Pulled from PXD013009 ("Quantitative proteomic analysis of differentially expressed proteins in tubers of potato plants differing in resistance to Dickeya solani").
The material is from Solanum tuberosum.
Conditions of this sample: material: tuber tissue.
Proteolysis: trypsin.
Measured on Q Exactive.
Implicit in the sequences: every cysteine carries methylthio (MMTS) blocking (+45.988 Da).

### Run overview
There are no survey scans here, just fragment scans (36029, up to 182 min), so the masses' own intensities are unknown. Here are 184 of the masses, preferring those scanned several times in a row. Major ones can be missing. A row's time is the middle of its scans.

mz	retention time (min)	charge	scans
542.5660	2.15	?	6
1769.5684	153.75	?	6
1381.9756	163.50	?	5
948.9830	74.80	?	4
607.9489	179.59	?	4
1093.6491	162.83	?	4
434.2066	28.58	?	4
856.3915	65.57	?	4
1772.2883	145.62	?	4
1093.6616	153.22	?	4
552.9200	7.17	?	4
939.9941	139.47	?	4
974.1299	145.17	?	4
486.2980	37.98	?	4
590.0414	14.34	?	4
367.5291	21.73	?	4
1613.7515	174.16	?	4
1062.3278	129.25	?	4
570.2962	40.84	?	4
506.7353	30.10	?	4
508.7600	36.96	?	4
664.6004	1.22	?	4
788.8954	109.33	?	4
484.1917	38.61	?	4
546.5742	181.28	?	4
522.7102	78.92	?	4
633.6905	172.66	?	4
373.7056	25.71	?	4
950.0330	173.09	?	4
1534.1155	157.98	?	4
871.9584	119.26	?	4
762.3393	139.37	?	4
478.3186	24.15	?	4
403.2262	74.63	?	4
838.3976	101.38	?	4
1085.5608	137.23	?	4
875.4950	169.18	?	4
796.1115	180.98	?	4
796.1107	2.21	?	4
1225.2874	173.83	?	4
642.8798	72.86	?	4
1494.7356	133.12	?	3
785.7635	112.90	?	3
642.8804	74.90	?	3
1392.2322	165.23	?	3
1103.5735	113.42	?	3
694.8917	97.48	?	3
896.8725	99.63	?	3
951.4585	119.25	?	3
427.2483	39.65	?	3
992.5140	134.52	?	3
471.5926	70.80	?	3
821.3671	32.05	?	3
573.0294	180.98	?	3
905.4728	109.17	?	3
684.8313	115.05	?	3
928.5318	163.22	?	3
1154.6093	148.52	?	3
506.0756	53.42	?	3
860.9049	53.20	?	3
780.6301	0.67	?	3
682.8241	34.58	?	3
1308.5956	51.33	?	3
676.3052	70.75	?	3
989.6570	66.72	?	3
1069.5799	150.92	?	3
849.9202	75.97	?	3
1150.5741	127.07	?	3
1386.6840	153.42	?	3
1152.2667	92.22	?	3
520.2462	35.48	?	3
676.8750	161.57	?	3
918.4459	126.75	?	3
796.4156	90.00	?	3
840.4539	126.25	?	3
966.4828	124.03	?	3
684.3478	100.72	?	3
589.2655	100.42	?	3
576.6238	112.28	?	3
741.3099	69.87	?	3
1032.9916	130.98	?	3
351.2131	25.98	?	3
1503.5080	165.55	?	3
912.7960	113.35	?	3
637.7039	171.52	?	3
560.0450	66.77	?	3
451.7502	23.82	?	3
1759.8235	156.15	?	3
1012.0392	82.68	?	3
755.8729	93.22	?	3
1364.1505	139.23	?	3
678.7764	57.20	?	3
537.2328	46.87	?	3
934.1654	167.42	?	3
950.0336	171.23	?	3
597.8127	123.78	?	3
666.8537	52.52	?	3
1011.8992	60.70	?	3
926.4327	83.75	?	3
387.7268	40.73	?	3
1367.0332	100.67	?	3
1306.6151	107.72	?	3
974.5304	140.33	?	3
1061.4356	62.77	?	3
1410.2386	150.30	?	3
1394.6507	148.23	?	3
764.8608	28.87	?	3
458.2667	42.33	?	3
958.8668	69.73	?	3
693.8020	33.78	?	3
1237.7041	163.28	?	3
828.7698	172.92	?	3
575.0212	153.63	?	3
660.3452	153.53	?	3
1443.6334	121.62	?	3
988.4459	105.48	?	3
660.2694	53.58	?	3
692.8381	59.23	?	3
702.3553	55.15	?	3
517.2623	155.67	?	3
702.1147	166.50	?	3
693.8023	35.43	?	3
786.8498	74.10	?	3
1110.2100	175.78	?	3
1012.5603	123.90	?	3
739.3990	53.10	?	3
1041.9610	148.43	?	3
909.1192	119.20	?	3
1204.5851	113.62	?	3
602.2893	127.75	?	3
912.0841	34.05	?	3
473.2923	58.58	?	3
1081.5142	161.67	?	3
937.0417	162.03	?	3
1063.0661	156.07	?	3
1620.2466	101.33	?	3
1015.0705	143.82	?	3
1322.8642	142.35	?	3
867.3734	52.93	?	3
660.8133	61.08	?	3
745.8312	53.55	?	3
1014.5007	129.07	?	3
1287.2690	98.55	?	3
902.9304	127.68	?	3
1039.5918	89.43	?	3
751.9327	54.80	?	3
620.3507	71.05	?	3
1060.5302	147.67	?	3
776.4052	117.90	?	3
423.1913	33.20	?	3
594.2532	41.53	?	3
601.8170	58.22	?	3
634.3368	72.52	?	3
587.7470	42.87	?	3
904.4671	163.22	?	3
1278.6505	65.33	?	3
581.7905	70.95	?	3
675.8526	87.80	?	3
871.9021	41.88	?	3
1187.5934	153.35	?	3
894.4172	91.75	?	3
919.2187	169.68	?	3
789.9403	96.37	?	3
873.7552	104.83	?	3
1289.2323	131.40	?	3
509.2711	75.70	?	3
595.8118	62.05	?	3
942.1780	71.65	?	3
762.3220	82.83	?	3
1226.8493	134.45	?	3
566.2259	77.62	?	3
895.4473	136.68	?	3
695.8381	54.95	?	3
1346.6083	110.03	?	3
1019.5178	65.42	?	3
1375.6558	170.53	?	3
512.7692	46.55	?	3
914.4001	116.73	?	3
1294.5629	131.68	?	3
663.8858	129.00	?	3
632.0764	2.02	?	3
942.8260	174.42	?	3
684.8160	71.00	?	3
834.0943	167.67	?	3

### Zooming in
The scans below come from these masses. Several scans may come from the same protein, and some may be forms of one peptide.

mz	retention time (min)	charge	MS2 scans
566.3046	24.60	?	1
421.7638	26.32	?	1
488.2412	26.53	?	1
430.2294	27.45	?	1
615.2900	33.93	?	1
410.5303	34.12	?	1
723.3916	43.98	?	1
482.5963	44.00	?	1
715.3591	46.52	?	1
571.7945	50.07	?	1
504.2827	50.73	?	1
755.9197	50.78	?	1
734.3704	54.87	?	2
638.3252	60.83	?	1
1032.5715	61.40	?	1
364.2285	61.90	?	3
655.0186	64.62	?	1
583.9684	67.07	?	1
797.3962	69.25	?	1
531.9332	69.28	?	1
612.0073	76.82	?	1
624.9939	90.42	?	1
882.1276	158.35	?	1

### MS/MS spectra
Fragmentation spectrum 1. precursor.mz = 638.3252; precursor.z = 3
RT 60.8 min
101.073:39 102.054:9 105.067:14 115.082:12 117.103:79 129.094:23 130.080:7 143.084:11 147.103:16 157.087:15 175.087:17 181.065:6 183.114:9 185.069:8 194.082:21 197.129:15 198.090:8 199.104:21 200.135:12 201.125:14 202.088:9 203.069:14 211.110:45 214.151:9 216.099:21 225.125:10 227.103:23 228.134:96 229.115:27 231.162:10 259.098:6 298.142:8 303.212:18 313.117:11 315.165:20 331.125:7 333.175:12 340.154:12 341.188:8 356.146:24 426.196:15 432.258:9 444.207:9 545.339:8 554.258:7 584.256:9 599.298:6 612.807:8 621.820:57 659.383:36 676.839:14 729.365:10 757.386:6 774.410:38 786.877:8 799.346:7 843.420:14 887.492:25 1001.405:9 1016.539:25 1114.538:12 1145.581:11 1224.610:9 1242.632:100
Top candidate: VQLDSQPEEIDNLERK (confidence 0.99)
Protein: 101 kDa heat shock protein (LOC102577597, M1CAJ2)
Peak labels:
102.054 → imm E
211.110 → b2-NH3
216.099 → int SQ
227.103 → int PE
228.134 → b2
303.212 → y2
331.125 → int DSQ
356.146 → int PEE
432.258 → y3
444.207 → int QLDS
545.339 → y4
584.256 → int PEEID
621.820 → y10++
659.383 → y5
676.839 → y11-H2O++
729.365 → y12++
757.386 → y6-NH3
774.410 → y6
786.877 → y13++
843.420 → y14++
887.492 → y7
1016.539 → y8
1145.581 → y9
1224.610 → y10-H2O
1242.632 → y10

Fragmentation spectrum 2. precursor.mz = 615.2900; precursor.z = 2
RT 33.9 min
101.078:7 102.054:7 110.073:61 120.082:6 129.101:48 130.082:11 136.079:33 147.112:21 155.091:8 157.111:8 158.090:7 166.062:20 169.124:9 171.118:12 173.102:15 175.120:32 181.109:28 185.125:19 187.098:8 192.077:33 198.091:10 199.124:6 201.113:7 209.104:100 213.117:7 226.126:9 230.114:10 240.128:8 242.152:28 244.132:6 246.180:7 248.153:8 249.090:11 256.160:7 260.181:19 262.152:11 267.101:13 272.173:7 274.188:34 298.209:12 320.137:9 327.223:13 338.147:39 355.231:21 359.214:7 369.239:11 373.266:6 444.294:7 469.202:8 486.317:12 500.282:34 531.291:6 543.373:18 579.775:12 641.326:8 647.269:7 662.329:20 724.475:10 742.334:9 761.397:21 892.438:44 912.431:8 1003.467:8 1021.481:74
Top candidate: AHEMVMQEVR (confidence 0.99)
Protein: a variant or close relative of 101 kDa heat shock protein (LOC102577597, M1CAJ2)
Peak labels:
102.054 → imm E
110.073 → imm H
158.090 → y1-NH3
175.120 → y1
181.109 → a2
209.104 → b2
274.188 → y2
320.137 → b3-H2O
338.147 → b3
531.291 → y4
579.775 → y9++
662.329 → y5
761.397 → y6
892.438 → y7
1003.467 → y8-H2O
1021.481 → y8

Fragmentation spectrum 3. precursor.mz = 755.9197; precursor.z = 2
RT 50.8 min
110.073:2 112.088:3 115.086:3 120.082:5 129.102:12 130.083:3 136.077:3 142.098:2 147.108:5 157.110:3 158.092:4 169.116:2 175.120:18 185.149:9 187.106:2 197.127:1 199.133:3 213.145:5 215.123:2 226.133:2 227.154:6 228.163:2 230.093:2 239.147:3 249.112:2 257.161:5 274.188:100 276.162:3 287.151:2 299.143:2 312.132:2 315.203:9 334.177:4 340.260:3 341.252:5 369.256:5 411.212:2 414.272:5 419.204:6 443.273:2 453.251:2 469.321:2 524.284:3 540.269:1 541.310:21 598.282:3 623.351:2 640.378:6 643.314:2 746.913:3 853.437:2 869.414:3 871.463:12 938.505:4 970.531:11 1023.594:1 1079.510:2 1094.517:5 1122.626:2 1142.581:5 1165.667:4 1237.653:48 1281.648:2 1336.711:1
Top candidate: IVRGDVPSNLADVR (confidence 0.99)
Protein: 101 kDa heat shock protein (LOC102577597, M1CAJ2)
Peak labels:
112.088 → imm R-NH3
157.110 → y1-H2O
158.092 → y1-NH3
175.120 → y1
197.127 → int VP
257.161 → y2-NH3
274.188 → y2
524.284 → b5-NH3
541.310 → b5
598.282 → int PSNLAD
623.351 → b6-NH3
640.378 → b6
746.913 → prec-H2O++
871.463 → y8
938.505 → b9
970.531 → y9
1122.626 → b11
1142.581 → y11
1237.653 → b12
1281.648 → y12-NH3
1336.711 → b13

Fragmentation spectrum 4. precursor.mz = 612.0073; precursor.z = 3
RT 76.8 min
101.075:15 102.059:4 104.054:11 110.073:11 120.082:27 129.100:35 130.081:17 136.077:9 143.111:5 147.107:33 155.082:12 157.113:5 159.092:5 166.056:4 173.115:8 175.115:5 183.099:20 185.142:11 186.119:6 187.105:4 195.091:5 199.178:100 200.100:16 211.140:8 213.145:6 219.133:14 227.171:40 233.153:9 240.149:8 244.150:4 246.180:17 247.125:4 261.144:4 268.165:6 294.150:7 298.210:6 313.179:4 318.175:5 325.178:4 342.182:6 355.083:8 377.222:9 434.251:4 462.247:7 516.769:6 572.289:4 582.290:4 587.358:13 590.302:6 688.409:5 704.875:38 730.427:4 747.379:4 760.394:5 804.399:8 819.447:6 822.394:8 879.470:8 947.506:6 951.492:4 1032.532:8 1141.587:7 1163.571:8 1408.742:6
Top candidate: LIAQPGIGHQMTPLMVK (confidence 0.99)
Protein: Peptidase S9 prolyl oligopeptidase catalytic domain-containing protein (KY290_034190, A0ABQ7U2J0)
Peak labels:
104.054 → imm M
110.073 → imm H
129.100 → y1-H2O
199.178 → a2
246.180 → y2
268.165 → int PGI
298.210 → b3
342.182 → int PLM
377.222 → y3
462.247 → int PGIGH
587.358 → y5
590.302 → int PGIGHQ
688.409 → y6
704.875 → y13++
760.394 → y14-NH3++
819.447 → y7
947.506 → y8
1141.587 → y10
1408.742 → y13

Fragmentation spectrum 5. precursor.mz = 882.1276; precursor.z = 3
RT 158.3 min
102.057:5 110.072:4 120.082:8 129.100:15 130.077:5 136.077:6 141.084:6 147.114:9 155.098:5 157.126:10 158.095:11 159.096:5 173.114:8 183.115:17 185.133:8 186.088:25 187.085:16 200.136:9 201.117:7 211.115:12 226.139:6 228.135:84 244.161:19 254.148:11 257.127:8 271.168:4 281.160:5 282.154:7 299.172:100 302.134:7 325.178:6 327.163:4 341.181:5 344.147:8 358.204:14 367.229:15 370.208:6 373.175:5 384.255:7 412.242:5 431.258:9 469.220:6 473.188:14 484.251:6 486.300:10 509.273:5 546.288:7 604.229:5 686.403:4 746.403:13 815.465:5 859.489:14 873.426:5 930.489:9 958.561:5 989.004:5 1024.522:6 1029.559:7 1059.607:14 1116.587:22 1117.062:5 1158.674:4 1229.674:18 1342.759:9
Top candidate: INAINAATEAACLILSVDETVKNPK (confidence 0.99)
Protein: T-complex protein 1 subunit eta (KY290_030145, A0ABQ7UNY1)
Peak labels:
147.114 → y1
186.088 → int NA
200.136 → a2
228.135 → b2
257.127 → int NAA
281.160 → b3-H2O
299.172 → b3
302.134 → int ATE
341.181 → y3-NH3
344.147 → int VDE
358.204 → y3
370.208 → int AINA
486.300 → y4
509.273 → b5-NH3
815.465 → y7
930.489 → y8
989.004 → y18++
1024.522 → y19++
1029.559 → y9
1116.587 → y10
1117.062 → y21++
1229.674 → y11
1342.759 → y12

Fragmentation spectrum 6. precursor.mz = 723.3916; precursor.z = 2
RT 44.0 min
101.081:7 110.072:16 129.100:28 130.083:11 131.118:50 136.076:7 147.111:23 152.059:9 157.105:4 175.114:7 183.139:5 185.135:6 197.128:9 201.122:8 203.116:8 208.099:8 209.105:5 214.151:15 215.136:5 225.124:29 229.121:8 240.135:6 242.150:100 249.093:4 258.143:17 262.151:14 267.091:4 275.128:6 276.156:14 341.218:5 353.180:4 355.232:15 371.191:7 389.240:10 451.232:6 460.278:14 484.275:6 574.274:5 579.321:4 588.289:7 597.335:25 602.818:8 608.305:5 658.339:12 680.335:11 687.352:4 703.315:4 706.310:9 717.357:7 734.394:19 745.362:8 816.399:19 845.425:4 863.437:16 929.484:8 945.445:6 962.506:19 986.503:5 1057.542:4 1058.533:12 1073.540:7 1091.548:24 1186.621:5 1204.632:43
Top candidate: IQLEVEHHALEK (confidence 0.99)
Protein: 101 kDa heat shock protein (LOC102577597, M1CAJ2)
Peak labels:
110.072 → imm H
147.111 → y1
209.105 → int HA
225.124 → b2-NH3
242.150 → b2
258.143 → y2-H2O
276.156 → y2
353.180 → int QLE-H2O
355.232 → b3
371.191 → int QLE
389.240 → y3
451.232 → int HALE
460.278 → y4
484.275 → b4
579.321 → y5-H2O
597.335 → y5
602.818 → y10++
658.339 → y11-NH3++
734.394 → y6
845.425 → y7-H2O
863.437 → y7
962.506 → y8
986.503 → b8
1057.542 → b9
1073.540 → y9-H2O
1091.548 → y9
1186.621 → y10-H2O
1204.632 → y10

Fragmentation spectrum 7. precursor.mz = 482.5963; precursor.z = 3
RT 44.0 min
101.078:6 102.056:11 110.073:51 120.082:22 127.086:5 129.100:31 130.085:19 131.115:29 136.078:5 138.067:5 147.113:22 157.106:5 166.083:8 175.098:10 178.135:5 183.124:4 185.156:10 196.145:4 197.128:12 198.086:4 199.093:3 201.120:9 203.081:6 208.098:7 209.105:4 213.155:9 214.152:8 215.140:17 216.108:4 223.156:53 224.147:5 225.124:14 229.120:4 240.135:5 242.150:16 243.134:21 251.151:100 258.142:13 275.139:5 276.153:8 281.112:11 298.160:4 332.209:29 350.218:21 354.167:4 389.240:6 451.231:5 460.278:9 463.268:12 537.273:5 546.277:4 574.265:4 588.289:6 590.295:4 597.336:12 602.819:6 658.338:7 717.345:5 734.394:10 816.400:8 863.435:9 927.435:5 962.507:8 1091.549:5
Same neutral mass as scan 6, at another charge and at about the same time. Recurring here: that scan's y3, y4, y5, y6, y7, y8, y9 and y10++.
Top candidate: IQLEVEHHALEK (confidence 0.99)
Protein: 101 kDa heat shock protein (LOC102577597, M1CAJ2)
Peak labels:
102.056 → imm E
110.073 → imm H
130.085 → y1-NH3
147.113 → y1
214.152 → a2
225.124 → b2-NH3
242.150 → b2
258.142 → y2-H2O
276.153 → y2
389.240 → y3
451.231 → int HALE
460.278 → y4
537.273 → y9-H2O++
546.277 → y9++
597.336 → y5
602.819 → y10++
658.338 → y11-NH3++
734.394 → y6
863.435 → y7
962.507 → y8
1091.549 → y9

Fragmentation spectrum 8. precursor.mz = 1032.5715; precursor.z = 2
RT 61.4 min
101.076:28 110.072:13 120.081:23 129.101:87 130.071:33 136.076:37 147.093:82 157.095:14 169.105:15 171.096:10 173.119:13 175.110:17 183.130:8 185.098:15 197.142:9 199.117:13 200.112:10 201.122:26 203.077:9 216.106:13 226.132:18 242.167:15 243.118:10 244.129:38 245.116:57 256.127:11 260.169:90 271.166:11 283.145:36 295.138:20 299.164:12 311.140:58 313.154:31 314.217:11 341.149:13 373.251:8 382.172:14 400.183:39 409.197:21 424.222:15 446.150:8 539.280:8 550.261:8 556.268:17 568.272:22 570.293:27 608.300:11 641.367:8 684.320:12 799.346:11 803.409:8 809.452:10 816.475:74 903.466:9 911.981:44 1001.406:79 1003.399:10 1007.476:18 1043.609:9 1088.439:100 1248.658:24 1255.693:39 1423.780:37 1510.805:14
Top candidate: KIPSQSPAPDQVPASTSLIK (confidence 0.90)
Protein: 101 kDa heat shock protein (LOC102577597, M1CAJ2)
Peak labels:
129.101 → y1-H2O
641.367 → b6
809.452 → b8
816.475 → y8
903.466 → y18-NH3++
911.981 → y18++
1043.609 → y10
1248.658 → b12
1255.693 → y12
1423.780 → y14
1510.805 → y15

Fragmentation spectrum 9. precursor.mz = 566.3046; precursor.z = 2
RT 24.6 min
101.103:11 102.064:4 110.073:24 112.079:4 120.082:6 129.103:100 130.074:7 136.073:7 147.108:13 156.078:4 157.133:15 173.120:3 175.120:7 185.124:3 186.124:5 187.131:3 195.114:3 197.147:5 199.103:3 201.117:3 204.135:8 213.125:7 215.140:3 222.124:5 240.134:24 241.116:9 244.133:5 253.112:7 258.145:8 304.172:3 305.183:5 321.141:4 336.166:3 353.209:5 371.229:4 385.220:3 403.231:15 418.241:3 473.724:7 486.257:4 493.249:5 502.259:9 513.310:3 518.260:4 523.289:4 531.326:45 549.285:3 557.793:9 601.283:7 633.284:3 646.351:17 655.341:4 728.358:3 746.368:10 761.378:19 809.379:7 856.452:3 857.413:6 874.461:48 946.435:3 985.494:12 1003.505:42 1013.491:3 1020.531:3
Top candidate: KELDDLRDK (confidence 0.99)
Protein: 101 kDa heat shock protein (LOC102577597, M1CAJ2)
Peak labels:
129.103 → y1-H2O
240.134 → b2-H2O
241.116 → b2-NH3
244.133 → y2-H2O
258.145 → b2
371.229 → b3
385.220 → int DLR
418.241 → y3
486.257 → b4
493.249 → b8++
502.259 → y8++
513.310 → y4-H2O
531.326 → y4
557.793 → prec-NH3++
601.283 → b5
646.351 → y5
761.378 → y6
856.452 → y7-H2O
874.461 → y7
985.494 → b8
1003.505 → y8

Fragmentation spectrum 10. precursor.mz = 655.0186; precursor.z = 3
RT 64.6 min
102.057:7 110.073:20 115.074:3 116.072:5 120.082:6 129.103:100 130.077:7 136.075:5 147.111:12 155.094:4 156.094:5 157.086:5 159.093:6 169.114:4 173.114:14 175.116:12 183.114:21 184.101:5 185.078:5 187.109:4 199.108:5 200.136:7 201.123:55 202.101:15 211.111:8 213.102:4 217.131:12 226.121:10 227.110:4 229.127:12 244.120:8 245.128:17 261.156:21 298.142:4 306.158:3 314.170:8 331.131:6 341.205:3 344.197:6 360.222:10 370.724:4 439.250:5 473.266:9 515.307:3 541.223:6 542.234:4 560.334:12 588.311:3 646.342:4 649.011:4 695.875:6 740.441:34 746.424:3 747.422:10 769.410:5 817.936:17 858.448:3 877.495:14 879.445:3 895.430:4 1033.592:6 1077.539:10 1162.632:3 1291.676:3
Top candidate: EAKPFVEEGVHPQNLIR (confidence 0.99)
Protein: T-complex protein 1 subunit eta (KY290_030145, A0ABQ7UNY1)
Peak labels:
102.057 → a1
110.073 → imm H
120.082 → imm F
175.116 → y1
344.197 → int PFV
370.724 → y6++
439.250 → y7++
646.342 → y11++
649.011 → prec-H2O+++
695.875 → y12++
740.441 → y6
769.410 → y13++
817.936 → y14++
877.495 → y7
1033.592 → y9
1162.632 → y10
1291.676 → y11

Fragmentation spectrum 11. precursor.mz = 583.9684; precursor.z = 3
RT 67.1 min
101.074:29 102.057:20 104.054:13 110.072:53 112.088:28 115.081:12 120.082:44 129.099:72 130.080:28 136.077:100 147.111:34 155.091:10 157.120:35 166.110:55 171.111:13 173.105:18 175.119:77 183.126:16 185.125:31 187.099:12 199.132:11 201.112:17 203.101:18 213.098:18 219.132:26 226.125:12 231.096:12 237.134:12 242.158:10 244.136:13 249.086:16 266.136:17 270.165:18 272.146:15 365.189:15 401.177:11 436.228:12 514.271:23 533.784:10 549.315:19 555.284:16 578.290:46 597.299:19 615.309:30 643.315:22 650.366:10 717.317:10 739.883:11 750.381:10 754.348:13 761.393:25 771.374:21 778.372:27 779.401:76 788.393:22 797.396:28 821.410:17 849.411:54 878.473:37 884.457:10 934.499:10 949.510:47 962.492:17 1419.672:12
Top candidate: RDELTYALQEAERR (confidence 0.99)
Protein: 101 kDa heat shock protein (LOC102577597, M1CAJ2)
Peak labels:
112.088 → imm R-NH3
136.077 → imm Y
175.119 → y1
401.177 → b3
578.290 → prec-NH3+++
597.299 → b5-H2O
615.309 → b5
643.315 → y5-NH3
739.883 → y12++
750.381 → a6
771.374 → y6-NH3
778.372 → b6
788.393 → y6
797.396 → y13++
821.410 → a7
849.411 → b7
884.457 → y7-NH3
934.499 → a8
962.492 → b8
1419.672 → b12

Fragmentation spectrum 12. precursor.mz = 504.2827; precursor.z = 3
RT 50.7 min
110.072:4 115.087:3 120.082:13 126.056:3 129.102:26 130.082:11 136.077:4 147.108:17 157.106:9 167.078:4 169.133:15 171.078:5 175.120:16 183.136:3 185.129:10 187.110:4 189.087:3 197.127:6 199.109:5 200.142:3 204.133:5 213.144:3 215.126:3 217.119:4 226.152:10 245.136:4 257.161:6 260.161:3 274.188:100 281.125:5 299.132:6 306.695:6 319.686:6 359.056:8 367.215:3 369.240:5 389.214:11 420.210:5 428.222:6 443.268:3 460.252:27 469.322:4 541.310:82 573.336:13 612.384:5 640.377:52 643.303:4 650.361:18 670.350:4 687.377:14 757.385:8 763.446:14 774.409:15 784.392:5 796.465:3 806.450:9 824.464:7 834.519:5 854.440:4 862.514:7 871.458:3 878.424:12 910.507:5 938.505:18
Same neutral mass as scan 3, in a different charge state and at about the same time. Shared peaks include scan 3's b5, b6, b9, y1, y2 and y8.
Top candidate: IVRGDVPSNLADVR (confidence 0.99)
Protein: 101 kDa heat shock protein (LOC102577597, M1CAJ2)
Peak labels:
169.133 → int VP-CO
175.120 → y1
185.129 → int LA
197.127 → int VP
257.161 → y2-NH3
274.188 → y2
281.125 → int PSN-H2O
299.132 → int PSN
389.214 → y3
428.222 → int VRGD
460.252 → y4
541.310 → b5
573.336 → y5
612.384 → a6
640.377 → b6
670.350 → y6-NH3
687.377 → y6
757.385 → y7-NH3
774.409 → y7
796.465 → a8
806.450 → b8-H2O
824.464 → b8
854.440 → y8-NH3
871.458 → y8
910.507 → a9
938.505 → b9

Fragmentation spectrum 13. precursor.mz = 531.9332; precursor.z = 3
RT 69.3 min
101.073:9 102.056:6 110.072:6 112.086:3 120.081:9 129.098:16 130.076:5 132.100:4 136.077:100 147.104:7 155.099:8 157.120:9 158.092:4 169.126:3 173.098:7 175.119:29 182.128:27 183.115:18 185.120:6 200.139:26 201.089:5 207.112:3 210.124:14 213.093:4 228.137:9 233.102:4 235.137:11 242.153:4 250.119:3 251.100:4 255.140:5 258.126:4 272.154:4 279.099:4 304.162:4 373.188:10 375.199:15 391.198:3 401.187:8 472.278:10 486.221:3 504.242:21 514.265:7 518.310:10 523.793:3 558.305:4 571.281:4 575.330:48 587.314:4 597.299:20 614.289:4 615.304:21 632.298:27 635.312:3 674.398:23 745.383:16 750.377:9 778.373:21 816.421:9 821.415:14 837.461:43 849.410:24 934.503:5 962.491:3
Compared with scan 11, the neutral mass is about 156.11 Da lighter. Recurring here: scan 11's b5, b6, b7, b8 and y1. Moved by the same mass: scan 11's y6 to 632.298 (y5 here).
Top candidate: RDELTYALQEAER (confidence 0.99)
Protein: 101 kDa heat shock protein (LOC102577597, M1CAJ2)
Peak labels:
102.056 → imm E
112.086 → imm R-NH3
136.077 → imm Y
158.092 → y1-NH3
175.119 → y1
201.089 → int EA
304.162 → y2
375.199 → y3
504.242 → y4
514.265 → b4
587.314 → a5
597.299 → b5-H2O
614.289 → y5-H2O
615.304 → b5
632.298 → y5
745.383 → y6
750.377 → a6
778.373 → b6
816.421 → y7
821.415 → a7
849.410 → b7
934.503 → a8
962.491 → b8
Probably co-isolated: QVYVGPFVR, charge 2, m/z 532.80; its peaks: b3 391.198, y4 518.310, y5 575.330, y6 674.398, y7 837.461

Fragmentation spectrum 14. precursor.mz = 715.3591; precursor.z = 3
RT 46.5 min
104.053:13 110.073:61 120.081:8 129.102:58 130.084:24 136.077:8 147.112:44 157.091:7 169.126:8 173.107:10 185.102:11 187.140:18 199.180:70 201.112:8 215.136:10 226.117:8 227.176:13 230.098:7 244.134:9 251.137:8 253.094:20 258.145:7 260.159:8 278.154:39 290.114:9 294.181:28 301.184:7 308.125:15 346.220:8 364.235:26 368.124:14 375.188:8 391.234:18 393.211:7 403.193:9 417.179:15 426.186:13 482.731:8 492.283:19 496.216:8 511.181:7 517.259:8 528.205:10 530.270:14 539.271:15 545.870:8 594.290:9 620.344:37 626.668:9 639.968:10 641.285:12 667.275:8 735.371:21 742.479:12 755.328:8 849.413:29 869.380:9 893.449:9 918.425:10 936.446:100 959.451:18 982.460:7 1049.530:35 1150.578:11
Top candidate: LIHDDKGNTTISNDGATIMK (confidence 0.99)
Protein: T-complex protein 1 subunit eta (KY290_030145, A0ABQ7UNY1)
Peak labels:
104.053 → imm M
110.073 → imm H
129.102 → y1-H2O
147.112 → y1
199.180 → a2
227.176 → b2
253.094 → int HD
278.154 → y2
346.220 → b3-H2O
364.235 → b3
391.234 → y3
492.283 → y4
496.216 → int HDDK
539.271 → b10-H2O++
594.290 → b5
620.344 → y6
639.968 → y18+++
735.371 → y7
849.413 → y8
893.449 → b8
936.446 → y9
959.451 → y18++
1049.530 → y10
1150.578 → y11

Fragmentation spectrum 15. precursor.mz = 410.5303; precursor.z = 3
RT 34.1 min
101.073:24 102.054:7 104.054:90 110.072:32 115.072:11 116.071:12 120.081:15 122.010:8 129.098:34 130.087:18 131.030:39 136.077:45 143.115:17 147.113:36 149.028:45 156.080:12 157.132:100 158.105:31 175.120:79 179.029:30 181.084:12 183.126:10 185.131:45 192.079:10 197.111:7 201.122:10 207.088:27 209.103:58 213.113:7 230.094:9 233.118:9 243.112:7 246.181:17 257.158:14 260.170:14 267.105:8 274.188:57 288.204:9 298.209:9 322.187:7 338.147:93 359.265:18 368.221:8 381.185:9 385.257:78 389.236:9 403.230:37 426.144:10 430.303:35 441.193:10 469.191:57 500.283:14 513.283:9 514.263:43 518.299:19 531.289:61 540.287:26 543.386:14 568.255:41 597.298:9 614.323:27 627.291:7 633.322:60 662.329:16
Same neutral mass as scan 2, in a different charge state and at about the same time. Recurring here: scan 2's b2, b3, y1, y2, y4 and y5.
Top candidate: AHEMVMQEVR (confidence 0.99)
Protein: a variant or close relative of 101 kDa heat shock protein (LOC102577597, M1CAJ2)
Peak labels:
102.054 → imm E
104.054 → imm M
110.072 → imm H
175.120 → y1
209.103 → b2
257.158 → y2-NH3
274.188 → y2
338.147 → b3
403.230 → y3
441.193 → a4
469.191 → b4
513.283 → y4-H2O
514.263 → y4-NH3
531.289 → y4
568.255 → b5
662.329 → y5

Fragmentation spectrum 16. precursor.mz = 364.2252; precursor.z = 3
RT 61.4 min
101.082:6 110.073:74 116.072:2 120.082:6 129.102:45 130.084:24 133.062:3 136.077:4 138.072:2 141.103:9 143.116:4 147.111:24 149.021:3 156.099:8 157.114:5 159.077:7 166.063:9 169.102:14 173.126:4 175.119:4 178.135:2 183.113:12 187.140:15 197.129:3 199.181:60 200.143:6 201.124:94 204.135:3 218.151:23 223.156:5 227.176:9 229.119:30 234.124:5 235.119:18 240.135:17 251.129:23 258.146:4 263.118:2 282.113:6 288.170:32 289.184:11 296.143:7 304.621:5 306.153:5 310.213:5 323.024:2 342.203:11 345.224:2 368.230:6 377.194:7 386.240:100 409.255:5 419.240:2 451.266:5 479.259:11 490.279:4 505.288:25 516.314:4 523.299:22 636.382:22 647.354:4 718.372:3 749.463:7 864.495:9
Top candidate: LLDIIHPAAK (confidence 0.99)
Protein: T-complex protein 1 subunit eta (KY290_030145, A0ABQ7UNY1)
Peak labels:
110.073 → imm H
129.102 → y1-H2O
147.111 → y1
199.181 → a2
201.124 → y2-NH3
218.151 → y2
227.176 → b2
229.119 → int LD
235.119 → int HP
240.135 → int PAA
289.184 → y3
342.203 → b3
368.230 → y4-H2O
377.194 → int HPAA
386.240 → y4
419.240 → int IHPA
479.259 → int DIIH
523.299 → y5
636.382 → y6
749.463 → y7
864.495 → y8

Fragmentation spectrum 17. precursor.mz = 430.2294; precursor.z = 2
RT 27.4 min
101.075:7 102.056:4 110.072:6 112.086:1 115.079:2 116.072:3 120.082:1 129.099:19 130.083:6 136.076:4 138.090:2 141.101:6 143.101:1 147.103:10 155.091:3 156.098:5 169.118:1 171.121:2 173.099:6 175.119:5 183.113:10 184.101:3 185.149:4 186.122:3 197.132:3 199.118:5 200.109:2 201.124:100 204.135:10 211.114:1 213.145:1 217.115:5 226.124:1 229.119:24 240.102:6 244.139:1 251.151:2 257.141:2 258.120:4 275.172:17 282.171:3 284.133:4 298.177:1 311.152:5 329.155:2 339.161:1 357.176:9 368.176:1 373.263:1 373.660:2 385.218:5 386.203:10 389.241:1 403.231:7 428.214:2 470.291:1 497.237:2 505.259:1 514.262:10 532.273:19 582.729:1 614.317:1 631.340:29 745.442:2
Top candidate: DLVEQAGK (confidence 0.99)
Protein: 101 kDa heat shock protein (LOC102577597, M1CAJ2)
Peak labels:
102.056 → imm E
201.124 → a2
204.135 → y2
229.119 → b2
275.172 → y3
357.176 → int VEQ
385.218 → y4-H2O
386.203 → y4-NH3
403.231 → y4
428.214 → int VEQA
514.262 → y5-H2O
532.273 → y5
614.317 → y6-NH3
631.340 → y6

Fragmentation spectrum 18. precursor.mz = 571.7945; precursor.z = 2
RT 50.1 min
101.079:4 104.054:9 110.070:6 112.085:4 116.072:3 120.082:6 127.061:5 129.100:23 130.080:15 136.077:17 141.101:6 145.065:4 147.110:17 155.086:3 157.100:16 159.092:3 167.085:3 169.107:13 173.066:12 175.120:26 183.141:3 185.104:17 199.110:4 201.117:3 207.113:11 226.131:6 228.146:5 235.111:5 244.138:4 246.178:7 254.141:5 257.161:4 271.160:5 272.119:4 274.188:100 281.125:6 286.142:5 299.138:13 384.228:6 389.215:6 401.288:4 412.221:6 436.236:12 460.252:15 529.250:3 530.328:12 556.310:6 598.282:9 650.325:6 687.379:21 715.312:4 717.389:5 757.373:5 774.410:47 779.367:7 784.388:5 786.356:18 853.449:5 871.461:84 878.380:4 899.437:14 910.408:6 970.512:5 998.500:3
Compared with scan 3, this peptide measures about 368.25 Da lighter. Shared peaks include that scan's y1, y2 and y8.
Top candidate: GDVPSNLADVR (confidence 0.99)
Protein: 101 kDa heat shock protein (LOC102577597, M1CAJ2)
Peak labels:
112.085 → imm R-NH3
175.120 → y1
257.161 → y2-NH3
274.188 → y2
286.142 → int ADV
389.215 → y3
412.221 → int PSNL
436.236 → y8++
460.252 → y4
556.310 → y5-NH3
598.282 → int PSNLAD
687.379 → y6
774.410 → y7
853.449 → y8-H2O
871.461 → y8

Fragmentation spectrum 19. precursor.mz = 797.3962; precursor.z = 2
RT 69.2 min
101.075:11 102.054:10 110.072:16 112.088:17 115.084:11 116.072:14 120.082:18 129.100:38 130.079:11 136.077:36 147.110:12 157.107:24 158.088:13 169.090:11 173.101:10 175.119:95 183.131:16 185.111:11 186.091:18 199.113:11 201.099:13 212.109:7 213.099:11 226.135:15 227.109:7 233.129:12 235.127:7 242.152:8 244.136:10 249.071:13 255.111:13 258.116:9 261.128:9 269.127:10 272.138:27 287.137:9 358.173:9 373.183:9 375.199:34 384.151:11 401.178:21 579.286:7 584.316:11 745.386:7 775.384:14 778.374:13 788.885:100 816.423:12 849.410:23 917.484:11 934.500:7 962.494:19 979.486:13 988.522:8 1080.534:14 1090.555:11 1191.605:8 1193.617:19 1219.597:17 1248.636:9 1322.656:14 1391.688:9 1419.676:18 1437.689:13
The same neutral mass as scan 13, at another charge and at about the same time. The peaks in common include scan 13's b6, b7, b8, y1, y3, y6 and y7.
Top candidate: RDELTYALQEAER (confidence 0.99)
Protein: 101 kDa heat shock protein (LOC102577597, M1CAJ2)
Peak labels:
102.054 → imm E
112.088 → imm R-NH3
136.077 → imm Y
157.107 → y1-H2O
175.119 → y1
242.152 → int LQ
255.111 → b2-NH3
272.138 → b2
287.137 → y2-NH3
358.173 → y3-NH3
373.183 → a3
375.199 → y3
384.151 → b3-NH3
401.178 → b3
745.386 → y6
778.374 → b6
788.885 → prec-NH3++
816.423 → y7
849.410 → b7
934.500 → a8
962.494 → b8
979.486 → y8
1080.534 → y9
1090.555 → b9
1191.605 → a10
1193.617 → y10
1219.597 → b10
1322.656 → y11
1391.688 → a12
1419.676 → b12
1437.689 → y12

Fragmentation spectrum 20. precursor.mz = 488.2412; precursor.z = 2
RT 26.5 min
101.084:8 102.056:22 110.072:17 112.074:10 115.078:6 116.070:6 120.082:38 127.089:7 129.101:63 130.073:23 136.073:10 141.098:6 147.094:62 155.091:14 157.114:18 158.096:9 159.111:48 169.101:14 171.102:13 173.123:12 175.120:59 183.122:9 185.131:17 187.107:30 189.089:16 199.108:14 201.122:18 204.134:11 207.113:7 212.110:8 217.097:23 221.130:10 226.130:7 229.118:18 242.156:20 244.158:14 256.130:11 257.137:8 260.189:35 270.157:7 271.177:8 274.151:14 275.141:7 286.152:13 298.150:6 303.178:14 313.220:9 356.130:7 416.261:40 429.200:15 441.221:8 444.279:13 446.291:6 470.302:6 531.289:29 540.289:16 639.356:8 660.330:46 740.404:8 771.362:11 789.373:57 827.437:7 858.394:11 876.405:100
Top candidate: VSEEDLQR (confidence 0.99)
Protein: T-complex protein 1 subunit eta (KY290_030145, A0ABQ7UNY1)
Peak labels:
102.056 → imm E
159.111 → a2
175.120 → y1
187.107 → b2
286.152 → y2-NH3
303.178 → y2
416.261 → y3
531.289 → y4
660.330 → y5
771.362 → y6-H2O
789.373 → y6
858.394 → y7-H2O
876.405 → y7
Probably co-isolated: FSTVVHER, charge 2, m/z 487.76; its peaks: y3 441.221, y4 540.289, y5 639.356, y6 740.404, y7 827.437

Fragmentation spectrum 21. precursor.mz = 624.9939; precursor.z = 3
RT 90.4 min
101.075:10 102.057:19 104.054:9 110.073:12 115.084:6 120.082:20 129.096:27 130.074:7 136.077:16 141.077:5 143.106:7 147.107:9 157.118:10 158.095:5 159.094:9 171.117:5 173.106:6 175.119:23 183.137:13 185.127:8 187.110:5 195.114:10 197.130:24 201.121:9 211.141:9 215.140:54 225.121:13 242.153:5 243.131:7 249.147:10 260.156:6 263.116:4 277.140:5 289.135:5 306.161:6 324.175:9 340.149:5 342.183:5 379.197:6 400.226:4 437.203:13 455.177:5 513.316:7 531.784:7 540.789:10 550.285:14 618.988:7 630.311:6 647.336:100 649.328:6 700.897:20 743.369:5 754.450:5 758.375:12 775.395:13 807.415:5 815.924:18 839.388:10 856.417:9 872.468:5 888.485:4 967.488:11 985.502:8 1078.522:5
Top candidate: ELDDLRDKLQPLMMR (confidence 0.99)
Protein: 101 kDa heat shock protein (LOC102577597, M1CAJ2)
Peak labels:
104.054 → imm M
158.095 → y1-NH3
175.119 → y1
215.140 → a2
225.121 → b2-H2O
243.131 → b2
289.135 → y2-NH3
306.161 → y2
324.175 → y5++
340.149 → b3-H2O
342.183 → int PLM
437.203 → y3
455.177 → b4-H2O
513.316 → int LRDK
540.789 → b9-H2O++
550.285 → y4
618.988 → prec-H2O+++
630.311 → y5-NH3
647.336 → y5
700.897 → y11++
758.375 → y6-NH3
775.395 → y6
807.415 → y13-NH3++
815.924 → y13++
839.388 → b7-H2O
872.468 → y14++
888.485 → y7
967.488 → b8-H2O
985.502 → b8

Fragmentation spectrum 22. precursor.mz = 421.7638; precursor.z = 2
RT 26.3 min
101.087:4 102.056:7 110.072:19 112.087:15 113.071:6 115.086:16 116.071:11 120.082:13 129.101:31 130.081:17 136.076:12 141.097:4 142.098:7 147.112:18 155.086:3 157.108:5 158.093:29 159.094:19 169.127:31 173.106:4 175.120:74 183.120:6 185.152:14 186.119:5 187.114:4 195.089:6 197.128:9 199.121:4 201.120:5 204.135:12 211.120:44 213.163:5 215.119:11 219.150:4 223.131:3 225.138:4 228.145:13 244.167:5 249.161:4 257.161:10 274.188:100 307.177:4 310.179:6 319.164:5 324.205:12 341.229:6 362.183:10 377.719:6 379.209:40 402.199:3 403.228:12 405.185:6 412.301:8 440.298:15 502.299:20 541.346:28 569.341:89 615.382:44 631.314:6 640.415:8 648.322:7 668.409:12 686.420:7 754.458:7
Top candidate: ARLVEVR (confidence 0.98)
Protein: 101 kDa heat shock protein (LOC102577597, M1CAJ2)
Peak labels:
102.056 → imm E
112.087 → imm R-NH3
157.108 → y1-H2O
158.093 → y1-NH3
175.120 → y1
211.120 → b2-NH3
228.145 → b2
257.161 → y2-NH3
274.188 → y2
324.205 → b3-NH3
341.229 → b3
403.228 → y3
412.301 → a4
440.298 → b4
502.299 → y4
541.346 → a5
569.341 → b5
615.382 → y5
640.415 → a6
668.409 → b6
754.458 → y6-NH3

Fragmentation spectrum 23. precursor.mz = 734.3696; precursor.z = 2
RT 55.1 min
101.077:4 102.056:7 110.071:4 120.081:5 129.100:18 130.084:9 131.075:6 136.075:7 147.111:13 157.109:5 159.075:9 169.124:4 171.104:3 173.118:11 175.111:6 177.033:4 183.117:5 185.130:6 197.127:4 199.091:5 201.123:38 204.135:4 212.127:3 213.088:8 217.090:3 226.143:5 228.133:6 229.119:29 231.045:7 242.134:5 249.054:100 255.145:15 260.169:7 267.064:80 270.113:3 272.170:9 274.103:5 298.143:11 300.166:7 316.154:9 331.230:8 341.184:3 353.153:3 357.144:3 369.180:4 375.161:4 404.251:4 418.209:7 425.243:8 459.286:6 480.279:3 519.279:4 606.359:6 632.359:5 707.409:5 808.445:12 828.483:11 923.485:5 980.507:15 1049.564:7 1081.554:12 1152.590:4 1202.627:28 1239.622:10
Top candidate: VESATGDTTFQALK (confidence 0.99)
Protein: 101 kDa heat shock protein (LOC102577597, M1CAJ2)
Peak labels:
102.056 → imm E
120.081 → imm F
130.084 → y1-NH3
147.111 → y1
201.123 → a2
229.119 → b2
274.103 → int TGD
298.143 → b3-H2O
316.154 → b3
331.230 → y3
369.180 → b4-H2O
606.359 → y5
707.409 → y6
923.485 → y8
980.507 → y9
1081.554 → y10
1152.590 → y11
1239.622 → y12

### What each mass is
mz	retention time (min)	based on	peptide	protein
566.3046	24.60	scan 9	KELDDLRDK	101 kDa heat shock protein (M1CAJ2)
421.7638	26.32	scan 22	ARLVEVR	101 kDa heat shock protein (M1CAJ2)
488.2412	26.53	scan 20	VSEEDLQR	T-complex protein 1 subunit eta (A0ABQ7UNY1)
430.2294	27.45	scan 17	DLVEQAGK	101 kDa heat shock protein (M1CAJ2)
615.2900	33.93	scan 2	AHEMVMQEVR	a variant or close relative of 101 kDa heat shock protein (M1CAJ2)
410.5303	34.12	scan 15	AHEMVMQEVR	a variant or close relative of 101 kDa heat shock protein (M1CAJ2)
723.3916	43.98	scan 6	IQLEVEHHALEK	101 kDa heat shock protein (M1CAJ2)
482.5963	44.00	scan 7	IQLEVEHHALEK	101 kDa heat shock protein (M1CAJ2)
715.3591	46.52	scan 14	LIHDDKGNTTISNDGATIMK	T-complex protein 1 subunit eta (A0ABQ7UNY1)
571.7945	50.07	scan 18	GDVPSNLADVR	101 kDa heat shock protein (M1CAJ2)
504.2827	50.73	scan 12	IVRGDVPSNLADVR	101 kDa heat shock protein (M1CAJ2)
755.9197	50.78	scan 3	IVRGDVPSNLADVR	101 kDa heat shock protein (M1CAJ2)
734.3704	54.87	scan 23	VESATGDTTFQALK	101 kDa heat shock protein (M1CAJ2)
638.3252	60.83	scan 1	VQLDSQPEEIDNLERK	101 kDa heat shock protein (M1CAJ2)
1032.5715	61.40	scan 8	KIPSQSPAPDQVPASTSLIK	101 kDa heat shock protein (M1CAJ2)
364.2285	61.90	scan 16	LLDIIHPAAK	T-complex protein 1 subunit eta (A0ABQ7UNY1)
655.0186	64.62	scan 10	EAKPFVEEGVHPQNLIR	T-complex protein 1 subunit eta (A0ABQ7UNY1)
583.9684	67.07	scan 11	RDELTYALQEAERR	101 kDa heat shock protein (M1CAJ2)
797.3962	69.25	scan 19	RDELTYALQEAER	101 kDa heat shock protein (M1CAJ2)
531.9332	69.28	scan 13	RDELTYALQEAER	101 kDa heat shock protein (M1CAJ2)
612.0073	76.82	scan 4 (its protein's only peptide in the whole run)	LIAQPGIGHQMTPLMVK	Peptidase S9 prolyl oligopeptidase catalytic domain-containing protein (A0ABQ7U2J0) (rests on one peptide)
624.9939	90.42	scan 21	ELDDLRDKLQPLMMR	101 kDa heat shock protein (M1CAJ2)
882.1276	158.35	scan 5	INAINAATEAACLILSVDETVKNPK	T-complex protein 1 subunit eta (A0ABQ7UNY1)

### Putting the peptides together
- Scans 1, 2, 3, 6, 7, 8, 9, 11, 12, 13, 15, 17, 18, 19, 21, 22 and 23: 13 peptides of 101 kDa heat shock protein (LOC102577597, M1CAJ2) or of its close relatives.
- Scans 5, 10, 14, 16 and 20: 5 peptides of T-complex protein 1 subunit eta (KY290_030145, A0ABQ7UNY1). These scans cover residues 51-80, 110-126, 317-324 and 506-530 of its 558 residues.